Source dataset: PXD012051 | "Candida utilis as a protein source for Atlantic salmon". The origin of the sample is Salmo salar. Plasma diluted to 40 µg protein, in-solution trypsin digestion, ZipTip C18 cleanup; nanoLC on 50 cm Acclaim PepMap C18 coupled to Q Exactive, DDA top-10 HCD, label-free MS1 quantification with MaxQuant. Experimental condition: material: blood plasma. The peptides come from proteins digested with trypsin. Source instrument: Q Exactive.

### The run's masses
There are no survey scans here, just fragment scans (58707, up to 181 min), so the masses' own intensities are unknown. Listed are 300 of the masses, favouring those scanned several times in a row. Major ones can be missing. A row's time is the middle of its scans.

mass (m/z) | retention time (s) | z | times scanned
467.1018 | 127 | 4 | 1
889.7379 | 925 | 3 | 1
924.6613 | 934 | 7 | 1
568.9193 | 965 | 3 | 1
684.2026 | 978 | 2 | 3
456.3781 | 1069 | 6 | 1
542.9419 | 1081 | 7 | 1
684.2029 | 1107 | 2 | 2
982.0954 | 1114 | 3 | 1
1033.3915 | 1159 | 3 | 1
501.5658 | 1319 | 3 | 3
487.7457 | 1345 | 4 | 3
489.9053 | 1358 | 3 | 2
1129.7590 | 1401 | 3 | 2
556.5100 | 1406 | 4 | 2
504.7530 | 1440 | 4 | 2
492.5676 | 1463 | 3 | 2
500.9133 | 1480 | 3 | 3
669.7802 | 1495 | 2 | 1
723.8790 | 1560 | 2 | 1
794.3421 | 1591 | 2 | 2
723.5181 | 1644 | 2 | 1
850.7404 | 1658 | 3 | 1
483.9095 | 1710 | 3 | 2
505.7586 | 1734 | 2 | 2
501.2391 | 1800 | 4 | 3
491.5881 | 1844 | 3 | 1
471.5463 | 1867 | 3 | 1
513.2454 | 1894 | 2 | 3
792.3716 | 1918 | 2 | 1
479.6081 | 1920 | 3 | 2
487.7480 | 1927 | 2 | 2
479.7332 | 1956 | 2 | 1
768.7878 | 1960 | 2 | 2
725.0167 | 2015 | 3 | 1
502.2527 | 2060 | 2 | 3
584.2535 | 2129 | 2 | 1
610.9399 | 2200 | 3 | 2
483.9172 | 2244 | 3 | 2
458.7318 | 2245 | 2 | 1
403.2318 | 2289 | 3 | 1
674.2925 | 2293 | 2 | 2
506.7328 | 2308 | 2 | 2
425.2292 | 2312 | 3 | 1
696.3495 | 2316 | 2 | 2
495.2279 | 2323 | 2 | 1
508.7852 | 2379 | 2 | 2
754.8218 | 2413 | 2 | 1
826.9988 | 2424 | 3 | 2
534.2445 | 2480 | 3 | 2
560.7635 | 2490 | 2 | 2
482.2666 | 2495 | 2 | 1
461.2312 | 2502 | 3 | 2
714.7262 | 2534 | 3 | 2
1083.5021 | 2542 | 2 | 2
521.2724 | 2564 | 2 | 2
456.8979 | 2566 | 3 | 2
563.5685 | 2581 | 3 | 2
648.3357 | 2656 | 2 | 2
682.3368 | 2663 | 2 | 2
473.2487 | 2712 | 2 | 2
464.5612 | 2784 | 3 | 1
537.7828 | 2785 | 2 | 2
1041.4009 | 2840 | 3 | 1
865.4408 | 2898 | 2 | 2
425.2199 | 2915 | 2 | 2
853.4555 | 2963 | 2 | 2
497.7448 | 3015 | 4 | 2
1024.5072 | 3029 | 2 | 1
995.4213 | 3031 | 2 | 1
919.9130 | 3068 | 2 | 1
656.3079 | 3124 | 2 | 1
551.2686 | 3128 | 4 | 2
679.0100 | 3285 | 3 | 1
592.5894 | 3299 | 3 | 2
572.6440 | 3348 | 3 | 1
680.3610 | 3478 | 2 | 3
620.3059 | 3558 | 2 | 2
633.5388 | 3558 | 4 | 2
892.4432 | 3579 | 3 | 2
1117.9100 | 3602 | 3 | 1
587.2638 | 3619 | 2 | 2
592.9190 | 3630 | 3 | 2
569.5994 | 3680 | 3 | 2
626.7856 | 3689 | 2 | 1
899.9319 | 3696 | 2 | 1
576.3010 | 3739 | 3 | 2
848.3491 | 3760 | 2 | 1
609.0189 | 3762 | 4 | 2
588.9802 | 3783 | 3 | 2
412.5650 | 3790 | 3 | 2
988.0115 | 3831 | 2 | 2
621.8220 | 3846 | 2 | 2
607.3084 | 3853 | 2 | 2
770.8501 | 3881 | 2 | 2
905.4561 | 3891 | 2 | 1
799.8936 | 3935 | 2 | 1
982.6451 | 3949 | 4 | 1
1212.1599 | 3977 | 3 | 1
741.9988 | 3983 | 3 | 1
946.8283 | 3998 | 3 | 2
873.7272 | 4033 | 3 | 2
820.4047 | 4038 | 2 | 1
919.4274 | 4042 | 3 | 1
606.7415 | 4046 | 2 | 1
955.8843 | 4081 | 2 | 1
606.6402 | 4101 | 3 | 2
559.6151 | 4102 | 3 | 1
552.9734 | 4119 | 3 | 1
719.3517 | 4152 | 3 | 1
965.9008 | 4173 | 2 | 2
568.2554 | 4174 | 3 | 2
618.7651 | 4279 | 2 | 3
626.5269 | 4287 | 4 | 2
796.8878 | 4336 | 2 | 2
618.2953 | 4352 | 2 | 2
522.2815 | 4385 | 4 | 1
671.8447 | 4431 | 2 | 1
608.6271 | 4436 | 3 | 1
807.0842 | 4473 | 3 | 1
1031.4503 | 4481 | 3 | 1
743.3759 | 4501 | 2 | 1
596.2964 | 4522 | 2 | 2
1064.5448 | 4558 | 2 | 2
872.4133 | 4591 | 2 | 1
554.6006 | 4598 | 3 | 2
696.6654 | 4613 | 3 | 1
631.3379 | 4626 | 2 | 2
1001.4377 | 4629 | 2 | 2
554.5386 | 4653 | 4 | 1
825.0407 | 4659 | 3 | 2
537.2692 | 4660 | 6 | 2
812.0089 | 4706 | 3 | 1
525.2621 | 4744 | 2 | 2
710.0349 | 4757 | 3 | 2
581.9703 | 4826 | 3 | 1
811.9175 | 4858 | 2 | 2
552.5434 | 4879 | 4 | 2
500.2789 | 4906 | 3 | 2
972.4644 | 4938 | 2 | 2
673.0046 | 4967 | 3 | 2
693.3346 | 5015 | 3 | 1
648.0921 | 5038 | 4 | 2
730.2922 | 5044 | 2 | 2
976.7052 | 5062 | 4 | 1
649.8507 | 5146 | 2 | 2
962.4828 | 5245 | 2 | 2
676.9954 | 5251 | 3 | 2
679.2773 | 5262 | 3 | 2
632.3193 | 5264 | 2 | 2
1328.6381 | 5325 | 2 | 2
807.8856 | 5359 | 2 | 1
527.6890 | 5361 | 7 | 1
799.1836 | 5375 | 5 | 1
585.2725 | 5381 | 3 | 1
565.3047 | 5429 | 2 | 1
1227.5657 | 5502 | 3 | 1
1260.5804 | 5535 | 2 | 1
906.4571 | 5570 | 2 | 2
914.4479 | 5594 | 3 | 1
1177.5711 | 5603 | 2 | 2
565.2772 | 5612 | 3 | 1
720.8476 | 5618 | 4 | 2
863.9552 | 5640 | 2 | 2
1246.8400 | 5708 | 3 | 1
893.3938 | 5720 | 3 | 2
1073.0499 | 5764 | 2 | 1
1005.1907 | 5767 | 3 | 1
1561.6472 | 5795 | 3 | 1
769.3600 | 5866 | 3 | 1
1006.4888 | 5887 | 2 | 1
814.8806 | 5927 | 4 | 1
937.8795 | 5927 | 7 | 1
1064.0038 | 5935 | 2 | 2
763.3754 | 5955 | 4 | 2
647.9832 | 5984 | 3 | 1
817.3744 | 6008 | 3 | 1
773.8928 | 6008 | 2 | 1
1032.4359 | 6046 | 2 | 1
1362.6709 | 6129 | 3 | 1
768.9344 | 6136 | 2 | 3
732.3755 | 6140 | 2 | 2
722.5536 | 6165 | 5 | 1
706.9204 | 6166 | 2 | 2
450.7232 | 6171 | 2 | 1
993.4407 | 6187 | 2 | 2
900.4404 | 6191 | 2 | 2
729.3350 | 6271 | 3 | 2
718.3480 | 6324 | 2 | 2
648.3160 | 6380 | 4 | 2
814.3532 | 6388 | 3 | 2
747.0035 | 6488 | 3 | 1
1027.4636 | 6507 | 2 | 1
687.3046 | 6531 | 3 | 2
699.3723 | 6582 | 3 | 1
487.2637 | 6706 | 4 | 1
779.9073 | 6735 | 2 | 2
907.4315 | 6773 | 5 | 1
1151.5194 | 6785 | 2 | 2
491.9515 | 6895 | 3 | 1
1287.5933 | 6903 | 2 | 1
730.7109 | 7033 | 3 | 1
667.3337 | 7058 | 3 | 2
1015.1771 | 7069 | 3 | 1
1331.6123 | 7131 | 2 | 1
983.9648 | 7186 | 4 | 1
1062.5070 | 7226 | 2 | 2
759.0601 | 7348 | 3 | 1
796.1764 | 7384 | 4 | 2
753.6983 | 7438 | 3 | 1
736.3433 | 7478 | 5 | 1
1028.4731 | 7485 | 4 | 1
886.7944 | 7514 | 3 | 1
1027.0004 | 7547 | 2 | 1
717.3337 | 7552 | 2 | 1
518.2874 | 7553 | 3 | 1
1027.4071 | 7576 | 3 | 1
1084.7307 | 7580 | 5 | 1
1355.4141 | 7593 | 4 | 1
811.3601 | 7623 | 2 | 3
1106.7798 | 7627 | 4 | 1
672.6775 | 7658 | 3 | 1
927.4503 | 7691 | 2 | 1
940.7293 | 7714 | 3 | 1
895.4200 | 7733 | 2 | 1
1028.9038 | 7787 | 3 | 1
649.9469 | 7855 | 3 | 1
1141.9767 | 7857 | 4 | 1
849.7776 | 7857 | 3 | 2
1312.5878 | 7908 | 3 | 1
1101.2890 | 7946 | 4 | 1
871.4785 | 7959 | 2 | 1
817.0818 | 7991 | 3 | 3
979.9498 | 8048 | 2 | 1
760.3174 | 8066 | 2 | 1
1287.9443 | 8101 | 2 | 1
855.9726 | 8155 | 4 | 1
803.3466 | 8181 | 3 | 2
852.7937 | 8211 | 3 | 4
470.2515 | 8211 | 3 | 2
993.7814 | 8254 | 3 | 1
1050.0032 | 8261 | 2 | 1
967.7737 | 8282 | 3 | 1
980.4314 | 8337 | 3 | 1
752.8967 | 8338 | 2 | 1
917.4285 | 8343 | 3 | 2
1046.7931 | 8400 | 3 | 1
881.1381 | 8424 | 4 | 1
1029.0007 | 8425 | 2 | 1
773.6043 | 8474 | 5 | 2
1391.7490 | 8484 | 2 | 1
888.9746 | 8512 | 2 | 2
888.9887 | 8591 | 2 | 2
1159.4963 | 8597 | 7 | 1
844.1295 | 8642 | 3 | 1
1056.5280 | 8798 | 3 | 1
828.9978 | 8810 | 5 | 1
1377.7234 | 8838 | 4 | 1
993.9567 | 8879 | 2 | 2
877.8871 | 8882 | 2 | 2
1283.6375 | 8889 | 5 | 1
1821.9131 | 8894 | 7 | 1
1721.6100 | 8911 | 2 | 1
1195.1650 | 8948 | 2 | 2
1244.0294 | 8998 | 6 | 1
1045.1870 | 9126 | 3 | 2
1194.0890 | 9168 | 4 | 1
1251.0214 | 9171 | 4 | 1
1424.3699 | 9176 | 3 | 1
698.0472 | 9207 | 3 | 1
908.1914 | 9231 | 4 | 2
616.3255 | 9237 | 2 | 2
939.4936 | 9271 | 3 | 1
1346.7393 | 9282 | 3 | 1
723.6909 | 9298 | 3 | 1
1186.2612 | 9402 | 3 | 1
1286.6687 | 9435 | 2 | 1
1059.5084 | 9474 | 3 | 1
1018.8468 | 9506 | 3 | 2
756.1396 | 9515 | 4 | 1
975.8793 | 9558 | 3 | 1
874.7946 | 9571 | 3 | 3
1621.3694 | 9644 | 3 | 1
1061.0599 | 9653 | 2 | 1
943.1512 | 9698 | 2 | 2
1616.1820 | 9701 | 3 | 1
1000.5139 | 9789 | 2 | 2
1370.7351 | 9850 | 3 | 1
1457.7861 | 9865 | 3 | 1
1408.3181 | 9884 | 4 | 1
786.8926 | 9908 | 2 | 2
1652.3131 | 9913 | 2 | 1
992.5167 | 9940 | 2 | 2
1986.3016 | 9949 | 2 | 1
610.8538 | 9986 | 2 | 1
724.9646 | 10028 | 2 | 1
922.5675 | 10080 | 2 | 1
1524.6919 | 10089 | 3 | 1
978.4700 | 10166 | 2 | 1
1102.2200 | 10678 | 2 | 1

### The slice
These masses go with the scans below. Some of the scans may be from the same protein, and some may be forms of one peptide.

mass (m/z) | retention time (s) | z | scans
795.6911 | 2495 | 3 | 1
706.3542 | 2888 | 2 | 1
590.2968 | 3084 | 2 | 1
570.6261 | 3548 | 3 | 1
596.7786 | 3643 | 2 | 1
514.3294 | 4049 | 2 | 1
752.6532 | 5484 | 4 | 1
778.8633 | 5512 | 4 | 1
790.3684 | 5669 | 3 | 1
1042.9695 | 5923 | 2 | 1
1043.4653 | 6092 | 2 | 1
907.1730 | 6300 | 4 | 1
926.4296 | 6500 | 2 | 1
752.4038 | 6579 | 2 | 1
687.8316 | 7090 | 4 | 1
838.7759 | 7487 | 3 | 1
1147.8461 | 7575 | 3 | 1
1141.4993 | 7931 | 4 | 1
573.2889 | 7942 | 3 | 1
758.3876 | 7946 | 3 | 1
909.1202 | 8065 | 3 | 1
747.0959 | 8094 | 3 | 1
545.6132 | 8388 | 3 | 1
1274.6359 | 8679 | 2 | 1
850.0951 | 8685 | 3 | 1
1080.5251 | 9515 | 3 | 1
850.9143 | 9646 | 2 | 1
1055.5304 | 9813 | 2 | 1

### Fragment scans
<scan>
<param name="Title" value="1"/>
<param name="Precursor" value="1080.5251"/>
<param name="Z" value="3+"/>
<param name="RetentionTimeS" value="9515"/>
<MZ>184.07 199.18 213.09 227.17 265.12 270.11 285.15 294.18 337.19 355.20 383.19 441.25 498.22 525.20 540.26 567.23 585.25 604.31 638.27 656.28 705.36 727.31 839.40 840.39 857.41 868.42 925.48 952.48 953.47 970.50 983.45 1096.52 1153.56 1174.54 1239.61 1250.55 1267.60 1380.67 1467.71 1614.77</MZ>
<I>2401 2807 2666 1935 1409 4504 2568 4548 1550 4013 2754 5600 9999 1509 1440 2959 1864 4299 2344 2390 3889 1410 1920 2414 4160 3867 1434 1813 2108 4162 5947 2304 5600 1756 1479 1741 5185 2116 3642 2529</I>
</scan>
First choice: LIADSWNGIPDGIDSAFSLNGIDYTYFFK
Assignment confidence: 99%
From: 72 kDa type IV collagenase (LOC106562416, A0A1S3KVU5)
Fragment assignments: a2 = 199.18; internal-PD = 213.09; b2 = 227.17; internal-YT = 265.12; internal-PDG = 270.11; internal-NGI = 285.15; y2 = 294.18; internal-GIPD = 383.19; y3 = 441.25; internal-PDGID = 498.22; y8-NH3^2+ = 540.26; internal-PDGIDS = 585.25; y4 = 604.31; y5 = 705.36; b8-H2O = 839.40; b8-NH3 = 840.39; b8 = 857.41; y6 = 868.42; b9-H2O = 952.48; b9-NH3 = 953.47; b9 = 970.50; y7 = 983.45; y8 = 1096.52; y9 = 1153.56; b12 = 1239.61; y10 = 1267.60; y11 = 1380.67; b14 = 1467.71; y13 = 1614.77

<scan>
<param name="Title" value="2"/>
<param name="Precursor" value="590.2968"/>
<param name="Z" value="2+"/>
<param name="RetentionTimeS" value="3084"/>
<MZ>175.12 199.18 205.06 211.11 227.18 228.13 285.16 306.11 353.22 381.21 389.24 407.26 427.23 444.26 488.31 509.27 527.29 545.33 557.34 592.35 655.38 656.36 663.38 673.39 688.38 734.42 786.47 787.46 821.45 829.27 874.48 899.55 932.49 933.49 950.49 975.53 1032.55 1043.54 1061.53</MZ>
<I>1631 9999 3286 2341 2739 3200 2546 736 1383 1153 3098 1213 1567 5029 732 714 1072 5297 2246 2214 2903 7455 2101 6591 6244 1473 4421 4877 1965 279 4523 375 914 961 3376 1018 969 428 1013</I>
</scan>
First choice: M(ox)GTSVMLPTAR
Assignment confidence: 99%
From: Lipocalin (LIPO, B5XCL8)
Fragment assignments: y1 = 175.12; b2 = 205.06; b3 = 306.11; y4-NH3 = 427.23; y4 = 444.26; y5 = 557.34; y6 = 688.38; y8 = 874.48; y9 = 975.53; y10 = 1032.55
Further peaks fit a co-eluting peptide: VQESAAGQFLK (2+), giving b2 = 228.13; y3 = 407.26; y5 = 592.35; y6 = 663.38; y7 = 734.42; y8 = 821.45; y9 = 950.49

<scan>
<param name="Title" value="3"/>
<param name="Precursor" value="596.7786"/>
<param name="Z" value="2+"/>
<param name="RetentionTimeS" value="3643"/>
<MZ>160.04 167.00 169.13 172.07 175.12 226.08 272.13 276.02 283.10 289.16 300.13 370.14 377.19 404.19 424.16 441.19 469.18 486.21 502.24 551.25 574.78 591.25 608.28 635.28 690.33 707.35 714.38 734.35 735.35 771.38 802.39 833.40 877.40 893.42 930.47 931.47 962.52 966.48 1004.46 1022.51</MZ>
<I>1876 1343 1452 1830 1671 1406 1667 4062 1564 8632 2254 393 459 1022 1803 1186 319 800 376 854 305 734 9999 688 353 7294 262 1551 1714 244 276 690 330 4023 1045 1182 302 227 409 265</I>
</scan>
First choice: GNQWVGFDNR
Assignment confidence: 99%
From: chitinase (LOC106577510, A0A1S3N6L1)
Fragment assignments: b2 = 172.07; y1 = 175.12; a3 = 272.13; b3-NH3 = 283.10; y2 = 289.16; b3 = 300.13; y3 = 404.19; b4-NH3 = 469.18; b4 = 486.21; y8-H2O^2+ = 502.24; y4 = 551.25; y5-NH3 = 591.25; y5 = 608.28; y6 = 707.35; y7 = 893.42; y8-NH3 = 1004.46

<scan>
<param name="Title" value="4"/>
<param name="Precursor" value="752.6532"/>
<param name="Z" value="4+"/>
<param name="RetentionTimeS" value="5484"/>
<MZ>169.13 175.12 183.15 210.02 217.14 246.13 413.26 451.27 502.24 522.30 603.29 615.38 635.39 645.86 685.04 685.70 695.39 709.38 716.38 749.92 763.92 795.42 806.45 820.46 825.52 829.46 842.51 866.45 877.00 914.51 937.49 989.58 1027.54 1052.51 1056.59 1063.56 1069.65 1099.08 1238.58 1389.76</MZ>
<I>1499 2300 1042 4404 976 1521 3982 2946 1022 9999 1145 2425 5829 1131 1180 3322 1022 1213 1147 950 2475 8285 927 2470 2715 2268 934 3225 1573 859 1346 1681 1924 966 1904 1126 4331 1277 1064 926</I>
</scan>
First choice: QGPVHTILLNPHVHLIGEDAAC(cam)IAYIR
Assignment confidence: 90%
From: calcium/calmodulin-dependent protein kinase (LOC100380644, A0ABM3F2G2)
Fragment assignments: y1 = 175.12; y3 = 451.27; b5-NH3 = 502.24; y4 = 522.30; b6-NH3 = 603.29; y5 = 635.39; b12-NH3^2+ = 645.86; b13-NH3^2+ = 695.39; b7-NH3 = 716.38; b14-NH3^2+ = 763.92; y6 = 795.42; b15-NH3^2+ = 820.46; b8-NH3 = 829.46; y7 = 866.45; b16-NH3^2+ = 877.00; y8 = 937.49; b19-NH3^2+ = 1027.54; y9 = 1052.51; b10-NH3 = 1056.59; y11 = 1238.58; b13-NH3 = 1389.76

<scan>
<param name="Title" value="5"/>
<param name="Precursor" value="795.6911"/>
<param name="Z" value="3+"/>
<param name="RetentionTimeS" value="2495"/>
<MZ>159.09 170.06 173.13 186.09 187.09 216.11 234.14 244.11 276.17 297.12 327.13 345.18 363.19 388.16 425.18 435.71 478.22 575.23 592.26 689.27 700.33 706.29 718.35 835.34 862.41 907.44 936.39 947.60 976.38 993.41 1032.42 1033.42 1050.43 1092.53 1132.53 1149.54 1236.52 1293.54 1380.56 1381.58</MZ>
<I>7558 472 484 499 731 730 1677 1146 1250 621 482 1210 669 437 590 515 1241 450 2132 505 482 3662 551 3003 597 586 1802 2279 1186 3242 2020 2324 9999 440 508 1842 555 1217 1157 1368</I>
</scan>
First choice: FKEGQQSTVSGWGGTENNDESK
Assignment confidence: 75%
Fragment assignments: imm(W) = 159.09; internal-GQ = 186.09; internal-GW-CO = 216.11; y2 = 234.14; internal-GW = 244.11; b2 = 276.17; y3-H2O = 345.18; y3 = 363.19; internal-SGWG = 388.16; y4 = 478.22; y5-NH3 = 575.23; y5 = 592.26; y6-NH3 = 689.27; b6-H2O = 700.33; y6 = 706.29; b6 = 718.35; y7 = 835.34; y8 = 936.39; y9-NH3 = 976.38; y9 = 993.41; y10-H2O = 1032.42; y10-NH3 = 1033.42; y10 = 1050.43; b10 = 1092.53; b11-NH3 = 1132.53; b11 = 1149.54; y11 = 1236.52; y12 = 1293.54; y13 = 1380.56

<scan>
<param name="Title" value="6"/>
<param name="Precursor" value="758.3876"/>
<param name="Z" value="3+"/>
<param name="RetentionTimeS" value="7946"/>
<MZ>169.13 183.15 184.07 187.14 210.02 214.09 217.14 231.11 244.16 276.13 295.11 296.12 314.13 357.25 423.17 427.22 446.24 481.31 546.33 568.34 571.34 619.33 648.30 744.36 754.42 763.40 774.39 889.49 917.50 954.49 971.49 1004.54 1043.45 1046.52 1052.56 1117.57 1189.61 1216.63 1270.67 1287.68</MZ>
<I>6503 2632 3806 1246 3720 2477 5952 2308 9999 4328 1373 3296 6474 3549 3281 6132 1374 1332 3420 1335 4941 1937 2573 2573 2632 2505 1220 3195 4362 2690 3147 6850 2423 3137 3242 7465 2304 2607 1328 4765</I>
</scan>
First choice: FM(ox)QFSLDTGIISDNIAFLPK
Assignment confidence: 90%
From: Lipocalin (LIPO, B5XCL8)
Fragment assignments: b2-CH4SO = 231.11; y2 = 244.16; b2 = 295.11; y3 = 357.25; b3 = 423.17; internal-NIAF = 446.24; y9 = 1004.54; b9 = 1043.45

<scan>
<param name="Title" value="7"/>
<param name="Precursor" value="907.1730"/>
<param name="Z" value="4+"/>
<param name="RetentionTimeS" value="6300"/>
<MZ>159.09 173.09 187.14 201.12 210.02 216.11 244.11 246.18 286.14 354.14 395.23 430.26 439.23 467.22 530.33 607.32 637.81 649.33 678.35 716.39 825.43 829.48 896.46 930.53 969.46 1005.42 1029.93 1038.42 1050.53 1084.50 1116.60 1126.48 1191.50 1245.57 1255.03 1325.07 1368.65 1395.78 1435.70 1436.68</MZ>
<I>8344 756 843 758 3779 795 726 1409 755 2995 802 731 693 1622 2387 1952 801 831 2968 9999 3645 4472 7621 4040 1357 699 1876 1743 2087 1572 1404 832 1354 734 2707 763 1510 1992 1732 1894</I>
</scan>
First choice: DGLLAHAFAPGPGTGGDSHFDDDEQWTLGEGQVVK at M+2
Assignment confidence: 85%
Next best: DGLLAHAFAPGPGTGGDSHFDDDEQ(deam)WTLGEGQVVK at M+1 5%
Deamidation and a 13C precursor both add about 1 Da.
From: 72 kDa type IV collagenase (LOC106562416, A0A1S3KVU5)
Fragment assignments, assuming the first: imm(W) = 159.09; y2 = 246.18; b3 = 286.14; internal-PGPGTG = 467.22; y5 = 530.33; b6 = 607.32; b7 = 678.35; y7 = 716.39; b8 = 825.43; y8 = 829.48; b9 = 896.46; y9 = 930.53; b11 = 1050.53; y10 = 1116.60

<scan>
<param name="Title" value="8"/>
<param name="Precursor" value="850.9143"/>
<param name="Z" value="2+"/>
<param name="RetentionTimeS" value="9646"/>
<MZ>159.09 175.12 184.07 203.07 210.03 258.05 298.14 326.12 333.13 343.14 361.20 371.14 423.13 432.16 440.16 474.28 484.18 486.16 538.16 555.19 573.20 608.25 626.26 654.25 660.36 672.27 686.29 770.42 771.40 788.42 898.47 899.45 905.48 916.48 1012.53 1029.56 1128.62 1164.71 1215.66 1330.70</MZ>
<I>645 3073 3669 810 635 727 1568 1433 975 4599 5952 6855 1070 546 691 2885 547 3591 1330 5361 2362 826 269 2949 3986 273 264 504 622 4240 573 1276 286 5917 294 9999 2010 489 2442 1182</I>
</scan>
First choice: C(cam)N(-nh3)LDSVLQQWIWR
Assignment confidence: 75%
From: Uncharacterized protein LOC106587700 (LOC106587700, A0A1S3PVP1), if the peptide is right
Fragment assignments: imm(W) = 159.09; y1 = 175.12; internal-DS = 203.07; b2 = 258.05; a3 = 343.14; y2 = 361.20; b3 = 371.14; y3 = 474.28; b4 = 486.16; b5-H2O = 555.19; b5 = 573.20; b6-H2O = 654.25; y4 = 660.36; y5-NH3 = 771.40; y5 = 788.42; y6-NH3 = 899.45; y6 = 916.48; y7-NH3 = 1012.53; y7 = 1029.56; y8 = 1128.62; y9 = 1215.66; y10 = 1330.70

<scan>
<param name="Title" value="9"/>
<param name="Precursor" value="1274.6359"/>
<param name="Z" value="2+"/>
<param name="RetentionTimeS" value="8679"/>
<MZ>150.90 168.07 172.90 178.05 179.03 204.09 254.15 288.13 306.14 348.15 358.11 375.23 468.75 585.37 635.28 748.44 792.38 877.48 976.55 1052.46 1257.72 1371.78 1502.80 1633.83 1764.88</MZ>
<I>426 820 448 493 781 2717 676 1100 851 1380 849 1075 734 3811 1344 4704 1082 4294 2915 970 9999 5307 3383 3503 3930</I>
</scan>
First choice: TTYFGTIMMMNPALVEYPISLR
Assignment confidence: 90%
From: Phospholipid transfer protein-like (LOC106583677, A0A1S3P7R9)
Fragment assignments: internal-FGT-H2O = 288.13; internal-FGT = 306.14; b3-H2O = 348.15; y3 = 375.23; y5 = 585.37; y6 = 748.44; y7 = 877.48; y8 = 976.55; y11 = 1257.72; y12 = 1371.78; y13 = 1502.80; y14 = 1633.83; y15 = 1764.88

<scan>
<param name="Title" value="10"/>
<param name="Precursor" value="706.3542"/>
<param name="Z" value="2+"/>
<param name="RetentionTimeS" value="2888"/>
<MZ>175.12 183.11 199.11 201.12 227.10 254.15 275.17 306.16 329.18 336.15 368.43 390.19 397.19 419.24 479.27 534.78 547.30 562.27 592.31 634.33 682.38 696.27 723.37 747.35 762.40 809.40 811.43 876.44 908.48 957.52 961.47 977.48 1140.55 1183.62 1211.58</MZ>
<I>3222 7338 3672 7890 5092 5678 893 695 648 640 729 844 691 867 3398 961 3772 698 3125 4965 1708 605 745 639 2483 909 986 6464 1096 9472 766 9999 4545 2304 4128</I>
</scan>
First choice: VTAYTNQSGALMR
Assignment confidence: 99%
From: Cartilage acidic protein 1 isoform X1 (LOC106591788, A0A1S3QEX0)
Fragment assignments: y1 = 175.12; b2-H2O = 183.11; b2 = 201.12; b3-H2O = 254.15; y2 = 306.16; internal-SGAL = 329.18; internal-TAY = 336.15; y3 = 419.24; y5 = 547.30; y10-NH3^2+ = 562.27; y6 = 634.33; y7 = 762.40; y8 = 876.44; y9 = 977.48; y10 = 1140.55; y11 = 1211.58

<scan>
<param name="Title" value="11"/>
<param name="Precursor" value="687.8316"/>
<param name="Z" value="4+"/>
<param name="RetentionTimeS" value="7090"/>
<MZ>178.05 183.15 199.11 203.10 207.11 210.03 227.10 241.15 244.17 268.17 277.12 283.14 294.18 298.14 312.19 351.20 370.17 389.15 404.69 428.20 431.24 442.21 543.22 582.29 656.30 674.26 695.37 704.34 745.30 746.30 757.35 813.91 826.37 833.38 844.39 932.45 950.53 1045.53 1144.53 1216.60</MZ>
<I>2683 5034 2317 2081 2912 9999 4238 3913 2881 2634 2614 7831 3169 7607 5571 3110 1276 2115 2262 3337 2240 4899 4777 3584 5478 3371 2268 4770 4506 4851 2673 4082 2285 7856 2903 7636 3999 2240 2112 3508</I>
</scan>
First choice: IC(cam)DPGLTSFEPEALGNLVEGTDFHK at M+2
Assignment confidence: 98%
From: calcium/calmodulin-dependent protein kinase (LOC100380644, A0ABM3F2G2)
Fragment assignments: internal-PGL = 268.17; internal-PEA = 298.14; b3 = 389.15; y3 = 431.24; b5 = 543.22; internal-PEALGN = 582.29; b6 = 656.30; y6 = 704.34; b7 = 757.35; y15^2+ = 813.91; b8-H2O = 826.37; y7 = 833.38; b8 = 844.39; y8 = 932.45; y9 = 1045.53; y11 = 1216.60

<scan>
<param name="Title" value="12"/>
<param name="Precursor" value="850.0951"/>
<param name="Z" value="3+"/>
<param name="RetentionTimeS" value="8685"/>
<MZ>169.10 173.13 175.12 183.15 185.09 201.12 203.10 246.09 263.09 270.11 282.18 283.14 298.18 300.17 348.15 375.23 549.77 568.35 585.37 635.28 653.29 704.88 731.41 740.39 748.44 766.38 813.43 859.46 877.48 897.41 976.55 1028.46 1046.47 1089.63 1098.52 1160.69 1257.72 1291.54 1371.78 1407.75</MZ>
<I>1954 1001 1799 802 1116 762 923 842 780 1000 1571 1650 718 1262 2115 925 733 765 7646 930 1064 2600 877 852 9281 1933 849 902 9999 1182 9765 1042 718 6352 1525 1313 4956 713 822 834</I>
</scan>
Same neutral mass as scan 9, at another charge and at about the same time. Recurring here: scan 9's y3, y5, y6, y7, y8, y11 and y12.
First choice: TTYFGTIMMMNPALVEYPISLR
Assignment confidence: 99%
From: Phospholipid transfer protein-like (LOC106583677, A0A1S3P7R9)
Fragment assignments: internal-PA = 169.10; internal-IS-CO = 173.13; y1 = 175.12; b2-H2O = 185.09; internal-IS = 201.12; b2 = 203.10; internal-MN = 246.09; internal-MM = 263.09; internal-PAL = 282.18; internal-NPA = 283.14; internal-PIS = 298.18; b3-H2O = 348.15; y3 = 375.23; y5-NH3 = 568.35; y5 = 585.37; b6-H2O = 653.29; y6-NH3 = 731.41; y6 = 748.44; b7-H2O = 766.38; y7-H2O = 859.46; y7 = 877.48; b8-H2O = 897.41; y8 = 976.55; b9-H2O = 1028.46; b9 = 1046.47; y9 = 1089.63; y10 = 1160.69; y11 = 1257.72; b11 = 1291.54; y12 = 1371.78

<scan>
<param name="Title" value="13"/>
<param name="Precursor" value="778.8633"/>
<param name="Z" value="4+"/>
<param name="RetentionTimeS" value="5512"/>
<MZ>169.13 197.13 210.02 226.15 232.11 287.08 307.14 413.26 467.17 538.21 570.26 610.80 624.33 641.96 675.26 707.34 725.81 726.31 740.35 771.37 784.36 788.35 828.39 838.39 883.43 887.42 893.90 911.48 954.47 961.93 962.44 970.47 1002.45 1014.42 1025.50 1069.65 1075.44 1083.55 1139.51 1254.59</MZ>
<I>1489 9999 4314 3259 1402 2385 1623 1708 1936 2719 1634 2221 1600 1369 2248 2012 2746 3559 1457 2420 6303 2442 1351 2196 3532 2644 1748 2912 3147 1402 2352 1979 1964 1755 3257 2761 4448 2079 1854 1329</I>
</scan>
First choice: LSETGDRN(deam)HQTTVESRQGSGGQPGPTGSNR at M+1
Assignment confidence: 20%
Next best: LSETGDRNHQ(deam)TTVESRQGSGGQPGPTGSNR at M+1 5%
From: Collagen alpha-1(XVIII) chain isoform X1 (LOC106593309, A0ABM3D8C5), if the peptide is right
Fragment assignments, assuming the first: b10^2+ = 570.26; b17-H2O^2+ = 961.93; b17-NH3^2+ = 962.44; y10 = 970.47; b10 = 1139.51

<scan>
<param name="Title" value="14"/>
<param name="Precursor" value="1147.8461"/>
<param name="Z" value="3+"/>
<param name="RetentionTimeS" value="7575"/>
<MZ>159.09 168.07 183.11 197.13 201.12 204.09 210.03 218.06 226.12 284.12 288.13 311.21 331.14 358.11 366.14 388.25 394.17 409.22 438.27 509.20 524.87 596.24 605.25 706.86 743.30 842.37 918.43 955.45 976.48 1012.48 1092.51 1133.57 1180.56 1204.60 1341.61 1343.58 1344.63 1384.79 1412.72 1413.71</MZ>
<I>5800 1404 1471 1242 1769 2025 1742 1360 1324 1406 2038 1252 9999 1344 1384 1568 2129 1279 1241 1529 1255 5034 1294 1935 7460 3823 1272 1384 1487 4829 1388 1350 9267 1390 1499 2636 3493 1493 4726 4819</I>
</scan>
First choice: ADSPSSFYNC(cam)ANGITWIQSC(cam)PAGLVFSDSC(cam)K at M+2
Assignment confidence: 70%
Next best: ADSPSSFYNC(cam)AN(deam)GITWIQSC(cam)PAGLVFSDSC(cam)K at M+1 15%
Deamidation and a 13C precursor both add about 1 Da.
From: chitinase (LOC106577510, A0A1S3N6L1)
Fragment assignments, assuming the first: imm(W) = 159.09; internal-PAG = 226.12; y3 = 394.17; y4 = 509.20; y5 = 596.24; y6 = 743.30; y7 = 842.37; y8 = 955.45; y9 = 1012.48; y11 = 1180.56

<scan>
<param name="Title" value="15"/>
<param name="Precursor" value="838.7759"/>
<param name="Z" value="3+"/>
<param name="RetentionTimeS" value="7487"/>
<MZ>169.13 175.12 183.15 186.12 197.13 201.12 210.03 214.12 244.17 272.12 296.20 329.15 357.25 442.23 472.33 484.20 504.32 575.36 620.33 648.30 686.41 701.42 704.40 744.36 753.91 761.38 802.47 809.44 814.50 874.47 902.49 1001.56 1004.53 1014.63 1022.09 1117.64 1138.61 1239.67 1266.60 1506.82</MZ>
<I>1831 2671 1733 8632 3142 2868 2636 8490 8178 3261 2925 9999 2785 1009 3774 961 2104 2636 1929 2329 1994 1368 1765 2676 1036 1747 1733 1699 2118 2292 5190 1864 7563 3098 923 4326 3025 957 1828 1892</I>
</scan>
First choice: QKFMQFSLDTGIISDNIAFLPK at M+1
Assignment confidence: 90%
From: Lipocalin (LIPO, B5XCL8)
Fragment assignments: y2 = 244.17; y3 = 357.25; y4 = 504.32; y5 = 575.36; y9 = 1004.53; y10 = 1117.64

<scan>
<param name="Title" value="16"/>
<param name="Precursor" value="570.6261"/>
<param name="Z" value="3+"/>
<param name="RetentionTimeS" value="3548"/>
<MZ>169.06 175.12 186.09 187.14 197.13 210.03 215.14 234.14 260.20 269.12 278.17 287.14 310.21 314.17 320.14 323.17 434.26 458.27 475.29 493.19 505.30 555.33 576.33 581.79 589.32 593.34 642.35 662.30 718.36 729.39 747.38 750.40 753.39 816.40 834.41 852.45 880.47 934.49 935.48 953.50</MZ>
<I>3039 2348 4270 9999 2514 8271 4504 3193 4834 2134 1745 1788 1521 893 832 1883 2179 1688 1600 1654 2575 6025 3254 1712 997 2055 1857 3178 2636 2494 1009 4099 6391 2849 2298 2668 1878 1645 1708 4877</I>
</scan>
First choice: FRDIASGSFSSPSPVR
Assignment confidence: 90%
From: Cartilage acidic protein 1 isoform X1 (LOC106591788, A0A1S3QEX0)
Fragment assignments: y1 = 175.12; y5^2+ = 278.17; y4 = 458.27; y5 = 555.33; y6 = 642.35; y7 = 729.39; b7 = 747.38; b8-H2O = 816.40; b8 = 834.41

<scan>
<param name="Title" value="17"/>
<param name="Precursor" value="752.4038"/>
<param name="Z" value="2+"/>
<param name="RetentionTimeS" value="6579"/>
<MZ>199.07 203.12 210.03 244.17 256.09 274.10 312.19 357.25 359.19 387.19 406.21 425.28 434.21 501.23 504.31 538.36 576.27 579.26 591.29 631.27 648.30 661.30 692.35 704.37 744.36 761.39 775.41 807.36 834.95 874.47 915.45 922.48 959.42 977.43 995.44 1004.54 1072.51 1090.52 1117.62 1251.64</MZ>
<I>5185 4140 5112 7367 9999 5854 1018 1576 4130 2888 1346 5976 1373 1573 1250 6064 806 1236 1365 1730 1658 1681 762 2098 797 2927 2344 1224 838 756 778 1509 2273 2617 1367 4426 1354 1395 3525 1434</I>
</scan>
Relative to scan 6, this peptide measures about 769.35 Da lighter. Recurring here: that scan's y2, y3 and y9. Moved by the same mass: that scan's b9 to 274.10 (b3 here).
First choice: DTGIISDNIAFLPK
Assignment confidence: 90%
From: Lipocalin (LIPO, B5XCL8)
Fragment assignments: b2-H2O = 199.07; y2 = 244.17; b3-H2O = 256.09; b3 = 274.10; y3 = 357.25; a4 = 359.19; b4 = 387.19; y4 = 504.31; y9 = 1004.54; y10 = 1117.62

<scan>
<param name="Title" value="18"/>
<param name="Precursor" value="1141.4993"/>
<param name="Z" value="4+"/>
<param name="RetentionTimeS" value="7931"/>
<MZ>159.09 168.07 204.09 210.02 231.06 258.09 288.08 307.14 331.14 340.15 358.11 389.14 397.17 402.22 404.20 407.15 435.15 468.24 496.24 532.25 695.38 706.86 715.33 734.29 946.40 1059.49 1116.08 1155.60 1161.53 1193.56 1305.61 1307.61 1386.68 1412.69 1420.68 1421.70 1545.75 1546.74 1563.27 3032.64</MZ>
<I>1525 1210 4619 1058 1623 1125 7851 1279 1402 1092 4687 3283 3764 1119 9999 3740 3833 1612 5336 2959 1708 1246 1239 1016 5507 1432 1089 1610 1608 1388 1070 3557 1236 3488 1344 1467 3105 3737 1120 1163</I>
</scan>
First choice: DDGFLWC(cam)STTYNFDDDGKYGFC(cam)PHELLFTLGGNADGAPC(cam)K at M+2
Assignment confidence: 85%
Next best: DDGFLWC(cam)STTYN(deam)FDDDGKYGFC(cam)PHELLFTLGGNADGAPC(cam)K at M+1 5%
Deamidation and a 13C precursor both add about 1 Da.
From: 72 kDa type IV collagenase (LOC106562416, A0A1S3KVU5)
Fragment assignments, assuming the first: imm(W) = 159.09; b2 = 231.06; internal-C(cam)P = 258.09; b3 = 288.08; y2 = 307.14; y3 = 404.20; a4 = 407.15; b4 = 435.15; y5 = 532.25; y10 = 946.40; y11 = 1059.49; y13 = 1307.61; y14 = 1420.68

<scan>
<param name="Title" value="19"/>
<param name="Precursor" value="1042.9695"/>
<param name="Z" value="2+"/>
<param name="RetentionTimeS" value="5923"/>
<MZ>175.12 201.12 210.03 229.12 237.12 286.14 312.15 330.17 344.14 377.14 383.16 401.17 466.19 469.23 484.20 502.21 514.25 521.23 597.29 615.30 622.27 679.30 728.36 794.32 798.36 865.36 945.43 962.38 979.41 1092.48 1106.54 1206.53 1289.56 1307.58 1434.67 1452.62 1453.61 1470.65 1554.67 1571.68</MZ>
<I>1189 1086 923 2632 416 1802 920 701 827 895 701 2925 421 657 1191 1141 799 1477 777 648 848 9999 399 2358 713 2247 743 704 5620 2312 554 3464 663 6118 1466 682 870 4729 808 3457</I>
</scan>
First choice: GDLDLTYTNLNADGTC(cam)WR
Assignment confidence: 99%
From: Lipocalin (LIPO, B5XCL8)
Fragment assignments: y1 = 175.12; internal-DL-CO = 201.12; internal-DL = 229.12; b3 = 286.14; internal-DLT-H2O = 312.15; internal-DLT = 330.17; internal-DLD = 344.14; b4-H2O = 383.16; b4 = 401.17; b5 = 514.25; y3 = 521.23; b6-H2O = 597.29; b6 = 615.30; y4 = 622.27; y5 = 679.30; y6 = 794.32; y7 = 865.36; y8-NH3 = 962.38; y8 = 979.41; y9 = 1092.48; b10 = 1106.54; y10 = 1206.53; y11-H2O = 1289.56; y11 = 1307.58; y12-H2O = 1452.62; y12-NH3 = 1453.61; y12 = 1470.65; y13-NH3 = 1554.67; y13 = 1571.68

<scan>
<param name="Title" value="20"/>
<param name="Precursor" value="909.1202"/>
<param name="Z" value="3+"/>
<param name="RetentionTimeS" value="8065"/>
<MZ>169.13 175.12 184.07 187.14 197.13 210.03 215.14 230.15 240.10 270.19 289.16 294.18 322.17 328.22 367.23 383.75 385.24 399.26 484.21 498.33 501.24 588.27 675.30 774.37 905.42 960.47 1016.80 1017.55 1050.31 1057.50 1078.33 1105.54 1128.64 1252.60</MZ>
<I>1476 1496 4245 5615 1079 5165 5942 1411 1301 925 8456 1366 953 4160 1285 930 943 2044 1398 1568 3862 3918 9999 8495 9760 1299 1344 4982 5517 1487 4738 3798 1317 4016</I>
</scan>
First choice: TLLAVGGWNFGTQQFSIMVSSPDNR
Assignment confidence: 99%
From: chitinase (LOC106577510, A0A1S3N6L1)
Fragment assignments: y1 = 175.12; a2 = 187.14; b2-H2O = 197.13; b2 = 215.14; y2 = 289.16; b3 = 328.22; b4 = 399.26; y4-NH3 = 484.21; b5 = 498.33; y4 = 501.24; y5 = 588.27; y6 = 675.30; y7 = 774.37; y8 = 905.42; y18^2+ = 1057.50; y11 = 1252.60

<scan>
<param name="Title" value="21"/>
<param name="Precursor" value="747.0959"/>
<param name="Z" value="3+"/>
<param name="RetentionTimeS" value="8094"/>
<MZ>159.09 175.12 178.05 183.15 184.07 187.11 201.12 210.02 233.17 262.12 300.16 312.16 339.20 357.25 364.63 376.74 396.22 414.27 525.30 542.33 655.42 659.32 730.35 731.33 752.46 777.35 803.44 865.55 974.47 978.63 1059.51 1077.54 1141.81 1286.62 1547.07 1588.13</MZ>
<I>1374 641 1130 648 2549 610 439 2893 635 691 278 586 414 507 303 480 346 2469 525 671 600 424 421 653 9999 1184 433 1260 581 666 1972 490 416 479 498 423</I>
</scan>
First choice: IFSNQSALESLALIPLQGPLK
Assignment confidence: 90%
From: Phospholipid transfer protein-like (LOC106583677, A0A1S3P7R9)
Fragment assignments: internal-SL = 201.12; a2 = 233.17; internal-PLQ = 339.20; y3 = 357.25; y7^2+ = 376.74; internal-PLQG = 396.22; y4 = 414.27; y5-NH3 = 525.30; y5 = 542.33; y6 = 655.42; b6-H2O = 659.32; b7-H2O = 730.35; b7-NH3 = 731.33; y7 = 752.46; y8 = 865.55; y9 = 978.63; b10-H2O = 1059.51; b10 = 1077.54

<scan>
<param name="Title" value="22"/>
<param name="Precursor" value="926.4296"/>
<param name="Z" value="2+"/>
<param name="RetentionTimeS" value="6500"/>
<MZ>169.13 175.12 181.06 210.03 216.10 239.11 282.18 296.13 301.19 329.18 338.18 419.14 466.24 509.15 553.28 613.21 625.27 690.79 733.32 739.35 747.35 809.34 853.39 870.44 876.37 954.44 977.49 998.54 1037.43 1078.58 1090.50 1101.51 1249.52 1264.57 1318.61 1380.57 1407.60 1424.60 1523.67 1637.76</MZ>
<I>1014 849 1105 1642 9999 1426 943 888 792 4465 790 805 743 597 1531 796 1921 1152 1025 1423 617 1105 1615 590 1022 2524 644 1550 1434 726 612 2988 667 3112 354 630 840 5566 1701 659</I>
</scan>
First choice: SQLVC(cam)YFTNWSQYR
Assignment confidence: 99%
From: chitinase (LOC106577510, A0A1S3N6L1)
Fragment assignments: y1 = 175.12; b2 = 216.10; a3 = 301.19; b3 = 329.18; y2 = 338.18; y3 = 466.24; y4 = 553.28; y5 = 739.35; y6 = 853.39; y7 = 954.44; y8 = 1101.51; y9 = 1264.57; y10 = 1424.60; y11 = 1523.67

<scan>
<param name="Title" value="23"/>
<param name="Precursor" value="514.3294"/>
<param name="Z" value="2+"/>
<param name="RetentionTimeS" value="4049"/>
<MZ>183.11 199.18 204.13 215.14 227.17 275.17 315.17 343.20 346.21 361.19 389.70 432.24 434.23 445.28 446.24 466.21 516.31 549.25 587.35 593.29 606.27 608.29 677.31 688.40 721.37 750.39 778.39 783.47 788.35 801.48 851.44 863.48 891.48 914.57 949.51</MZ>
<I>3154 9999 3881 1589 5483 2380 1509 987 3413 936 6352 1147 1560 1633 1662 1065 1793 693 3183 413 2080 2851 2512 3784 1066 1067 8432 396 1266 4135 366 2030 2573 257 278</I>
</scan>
First choice: LLLTAAVAAGK
Assignment confidence: 99%
From: chitinase (LOC106577510, A0A1S3N6L1)
Fragment assignments: a2 = 199.18; y2 = 204.13; internal-LT = 215.14; b2 = 227.17; y3 = 275.17; internal-TAAV = 343.20; y4 = 346.21; y5 = 445.28; y6 = 516.31; y7 = 587.35; y8 = 688.40; y9-H2O = 783.47; y9 = 801.48; y10 = 914.57
Further peaks fit a co-eluting peptide: HRGDAAIGILELQAGDTEGK (4+), giving y4 = 434.23; b4 = 466.21; y6 = 606.27; b6 = 608.29; y7 = 677.31; b7 = 721.37; b8 = 778.39

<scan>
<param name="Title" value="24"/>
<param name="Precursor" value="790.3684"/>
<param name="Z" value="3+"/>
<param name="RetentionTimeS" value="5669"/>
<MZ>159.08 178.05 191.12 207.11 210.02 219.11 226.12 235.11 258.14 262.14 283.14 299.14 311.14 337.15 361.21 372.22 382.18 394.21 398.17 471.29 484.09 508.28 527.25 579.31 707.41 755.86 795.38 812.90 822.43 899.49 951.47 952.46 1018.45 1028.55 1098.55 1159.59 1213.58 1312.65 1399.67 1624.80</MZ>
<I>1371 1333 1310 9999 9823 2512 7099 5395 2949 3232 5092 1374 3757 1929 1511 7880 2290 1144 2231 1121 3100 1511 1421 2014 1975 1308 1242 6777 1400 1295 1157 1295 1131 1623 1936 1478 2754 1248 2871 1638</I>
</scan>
First choice: AYYFAEPQSVDFEDKAFVDK
Assignment confidence: 75%
Fragment assignments: internal-FA-CO = 191.12; a2 = 207.11; internal-FA = 219.11; internal-PQ = 226.12; b2 = 235.11; y2 = 262.14; internal-YF-CO = 283.14; internal-YF = 311.14; y3 = 361.21; internal-YFA = 382.18; b3 = 398.17; y4 = 508.28; internal-PQSVD = 527.25; y5 = 579.31; y6 = 707.41; y13-NH3^2+ = 755.86; y14^2+ = 812.90; y7 = 822.43; y8 = 951.47; y9 = 1098.55; y10 = 1213.58; y11 = 1312.65; y12 = 1399.67; y14 = 1624.80

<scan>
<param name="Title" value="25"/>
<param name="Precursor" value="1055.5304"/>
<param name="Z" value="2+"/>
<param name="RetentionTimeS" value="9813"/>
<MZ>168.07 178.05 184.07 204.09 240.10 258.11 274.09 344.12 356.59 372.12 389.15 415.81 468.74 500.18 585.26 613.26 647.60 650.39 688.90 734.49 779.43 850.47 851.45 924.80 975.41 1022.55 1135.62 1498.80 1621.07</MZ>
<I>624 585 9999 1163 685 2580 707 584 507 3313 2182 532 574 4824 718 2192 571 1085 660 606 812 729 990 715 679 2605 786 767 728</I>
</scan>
First choice: (pyro)-QMEQISQFLTAAESFGVIK
Assignment confidence: 90%
From: Transgelin (LOC106612633, A0A1S3SYN1)
Fragment assignments: internal-EQ-H2O = 240.10; internal-EQ = 258.11; a3 = 344.12; b3 = 372.12; internal-MEQ = 389.15; b4 = 500.18; b5 = 613.26; y6 = 650.39; y7 = 779.43; y8 = 850.47; b8 = 975.41; y10 = 1022.55; y11 = 1135.62

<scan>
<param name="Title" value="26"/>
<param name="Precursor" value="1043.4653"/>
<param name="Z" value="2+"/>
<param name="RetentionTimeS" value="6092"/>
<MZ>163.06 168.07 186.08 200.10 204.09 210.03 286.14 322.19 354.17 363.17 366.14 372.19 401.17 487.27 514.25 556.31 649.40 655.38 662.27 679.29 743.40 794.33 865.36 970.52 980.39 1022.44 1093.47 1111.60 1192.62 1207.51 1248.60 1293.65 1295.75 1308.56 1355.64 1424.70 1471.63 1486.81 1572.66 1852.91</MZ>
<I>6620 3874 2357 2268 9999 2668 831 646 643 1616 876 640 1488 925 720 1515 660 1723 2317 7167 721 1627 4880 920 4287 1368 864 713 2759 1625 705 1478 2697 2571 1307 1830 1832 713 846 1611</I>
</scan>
Compared with scan 19, this peptide measures about 0.99 Da heavier. Recurring here: scan 19's b3, b4, b5, y5, y6 and y7. Shifted by that mass: scan 19's y8 to 980.39, y9 to 1093.47, y10 to 1207.51, y11 to 1308.56, y12 to 1471.63.
First choice: GDLDLTYTNLN(deam)ADGTC(cam)WR
Assignment confidence: 99%
From: Lipocalin (LIPO, B5XCL8)
Fragment assignments: b3 = 286.14; b4 = 401.17; b5 = 514.25; y5-NH3 = 662.27; y5 = 679.29; y6 = 794.33; y7 = 865.36; y8 = 980.39; y9 = 1093.47; y10 = 1207.51; y11 = 1308.56; y12 = 1471.63; y13 = 1572.66

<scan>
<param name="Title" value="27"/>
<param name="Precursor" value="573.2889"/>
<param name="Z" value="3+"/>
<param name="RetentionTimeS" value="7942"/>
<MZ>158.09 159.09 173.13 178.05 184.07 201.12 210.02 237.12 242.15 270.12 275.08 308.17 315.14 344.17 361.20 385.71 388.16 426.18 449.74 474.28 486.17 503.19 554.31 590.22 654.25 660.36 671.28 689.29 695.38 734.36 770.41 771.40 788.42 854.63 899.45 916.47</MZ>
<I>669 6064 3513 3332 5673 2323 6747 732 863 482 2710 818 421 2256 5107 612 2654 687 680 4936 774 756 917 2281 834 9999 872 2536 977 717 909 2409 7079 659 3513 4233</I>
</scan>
First choice: C(cam)NLDSVLQQWIWR
Assignment confidence: 99%
From: Uncharacterized protein LOC106587700 (LOC106587700, A0A1S3PVP1)
Fragment assignments: y1-NH3 = 158.09; imm(W) = 159.09; internal-LQ = 242.15; b2 = 275.08; internal-QW = 315.14; y2-NH3 = 344.17; y2 = 361.20; b3 = 388.16; y3 = 474.28; b4-NH3 = 486.17; b4 = 503.19; b5 = 590.22; y4 = 660.36; b6-H2O = 671.28; b6 = 689.29; y12-H2O^2+ = 770.41; y5 = 788.42; y6-NH3 = 899.45; y6 = 916.47

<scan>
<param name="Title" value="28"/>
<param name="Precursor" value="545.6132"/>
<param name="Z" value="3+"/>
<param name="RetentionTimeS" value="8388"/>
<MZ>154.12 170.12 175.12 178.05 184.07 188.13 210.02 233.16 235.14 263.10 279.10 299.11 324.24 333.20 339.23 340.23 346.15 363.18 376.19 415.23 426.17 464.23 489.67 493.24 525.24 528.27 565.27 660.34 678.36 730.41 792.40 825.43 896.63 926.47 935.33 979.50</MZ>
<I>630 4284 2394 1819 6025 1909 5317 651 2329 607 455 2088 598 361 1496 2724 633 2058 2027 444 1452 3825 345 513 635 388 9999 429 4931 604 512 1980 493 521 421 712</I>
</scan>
First choice: VYDFLATFLTTGMR
Assignment confidence: 99%
From: Phospholipid transfer protein-like (LOC106583677, A0A1S3P7R9)
Fragment assignments: y1 = 175.12; a2 = 235.14; internal-DF = 263.10; internal-YD = 279.10; y3-NH3 = 346.15; y3 = 363.18; internal-DFL = 376.19; internal-YDF = 426.17; y4 = 464.23; b4 = 525.24; y5 = 565.27; y6-H2O = 660.34; y6 = 678.36; b7-H2O = 792.40; y7 = 825.43; y8 = 926.47; y9-H2O = 979.50

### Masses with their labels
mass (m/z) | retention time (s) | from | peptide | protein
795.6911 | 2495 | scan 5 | FKEGQQSTVSGWGGTENNDESK (uncertain) | -
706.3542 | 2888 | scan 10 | VTAYTNQSGALMR | Cartilage acidic protein 1 isoform X1 (A0A1S3QEX0)
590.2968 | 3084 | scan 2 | M(ox)GTSVMLPTAR | LIPO
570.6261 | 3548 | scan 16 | FRDIASGSFSSPSPVR | Cartilage acidic protein 1 isoform X1 (A0A1S3QEX0)
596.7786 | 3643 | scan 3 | GNQWVGFDNR | chitinase (A0A1S3N6L1)
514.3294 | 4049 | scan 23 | LLLTAAVAAGK | chitinase (A0A1S3N6L1)
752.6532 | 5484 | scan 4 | QGPVHTILLNPHVHLIGEDAAC(cam)IAYIR | calcium/calmodulin-dependent protein kinase (A0ABM3F2G2)
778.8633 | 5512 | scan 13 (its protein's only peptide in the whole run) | LSETGDRN(deam)HQTTVESRQGSGGQPGPTGSNR at M+1 (only a guess) | Collagen alpha-1(XVIII) chain isoform X1 (A0ABM3D8C5), if the peptide is right (rests on one peptide)
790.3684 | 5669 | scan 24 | AYYFAEPQSVDFEDKAFVDK (uncertain) | -
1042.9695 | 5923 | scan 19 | GDLDLTYTNLNADGTC(cam)WR | LIPO
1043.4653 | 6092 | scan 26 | GDLDLTYTNLN(deam)ADGTC(cam)WR | LIPO
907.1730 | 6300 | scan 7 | DGLLAHAFAPGPGTGGDSHFDDDEQWTLGEGQVVK at M+2 | 72 kDa type IV collagenase (A0A1S3KVU5)
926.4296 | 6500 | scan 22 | SQLVC(cam)YFTNWSQYR | chitinase (A0A1S3N6L1)
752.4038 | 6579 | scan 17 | DTGIISDNIAFLPK | LIPO
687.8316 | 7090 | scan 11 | IC(cam)DPGLTSFEPEALGNLVEGTDFHK at M+2 | calcium/calmodulin-dependent protein kinase (A0ABM3F2G2)
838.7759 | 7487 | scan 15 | QKFMQFSLDTGIISDNIAFLPK at M+1 | LIPO
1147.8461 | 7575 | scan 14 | ADSPSSFYNC(cam)ANGITWIQSC(cam)PAGLVFSDSC(cam)K at M+2 (uncertain) | chitinase (A0A1S3N6L1)
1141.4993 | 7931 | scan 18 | DDGFLWC(cam)STTYNFDDDGKYGFC(cam)PHELLFTLGGNADGAPC(cam)K at M+2 | 72 kDa type IV collagenase (A0A1S3KVU5)
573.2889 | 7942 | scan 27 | C(cam)NLDSVLQQWIWR | Uncharacterized protein LOC106587700 (A0A1S3PVP1)
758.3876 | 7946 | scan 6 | FM(ox)QFSLDTGIISDNIAFLPK | LIPO
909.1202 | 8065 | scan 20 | TLLAVGGWNFGTQQFSIMVSSPDNR | chitinase (A0A1S3N6L1)
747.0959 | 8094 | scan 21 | IFSNQSALESLALIPLQGPLK | Phospholipid transfer protein-like (A0A1S3P7R9)
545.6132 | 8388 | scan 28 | VYDFLATFLTTGMR | Phospholipid transfer protein-like (A0A1S3P7R9)
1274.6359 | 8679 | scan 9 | TTYFGTIMMMNPALVEYPISLR | Phospholipid transfer protein-like (A0A1S3P7R9)
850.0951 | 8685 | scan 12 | TTYFGTIMMMNPALVEYPISLR | Phospholipid transfer protein-like (A0A1S3P7R9)
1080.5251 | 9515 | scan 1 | LIADSWNGIPDGIDSAFSLNGIDYTYFFK | 72 kDa type IV collagenase (A0A1S3KVU5)
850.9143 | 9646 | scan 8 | C(cam)N(-nh3)LDSVLQQWIWR (uncertain) | Uncharacterized protein LOC106587700 (A0A1S3PVP1), if the peptide is right
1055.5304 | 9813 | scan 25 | (pyro)-QMEQISQFLTAAESFGVIK | Transgelin (A0A1S3SYN1)

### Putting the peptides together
- Scans 1, 7 and 18: 3 peptides of 72 kDa type IV collagenase (LOC106562416, A0A1S3KVU5). These scans cover residues 189-223, 254-293 and 603-631 of its 659 residues.
- Scans 2, 6, 15, 17, 19 and 26: 5 peptides of Lipocalin (LIPO, B5XCL8). These scans cover residues 56-84 and 153-174 of its 181 residues.
- Scans 3, 14, 20, 22 and 23: 5 peptides of chitinase (LOC106577510, A0A1S3N6L1). These scans cover residues 21-34, 92-116, 178-188, 328-337 and 436-466 of its 471 residues.
- Scans 4 and 11: 2 peptides of calcium/calmodulin-dependent protein kinase (LOC100380644, A0ABM3F2G2). These scans cover residues 404-428 and 440-466 of its 511 residues.
- Scans 9, 12, 21 and 28: 3 peptides of Phospholipid transfer protein-like (LOC106583677, A0A1S3P7R9). These scans cover residues 166-179, 307-328 and 397-417 of its 486 residues.
- Scans 10 and 16: 2 peptides of Cartilage acidic protein 1 isoform X1 (LOC106591788, A0A1S3QEX0). These scans cover residues 340-355 and 472-484 of its 568 residues.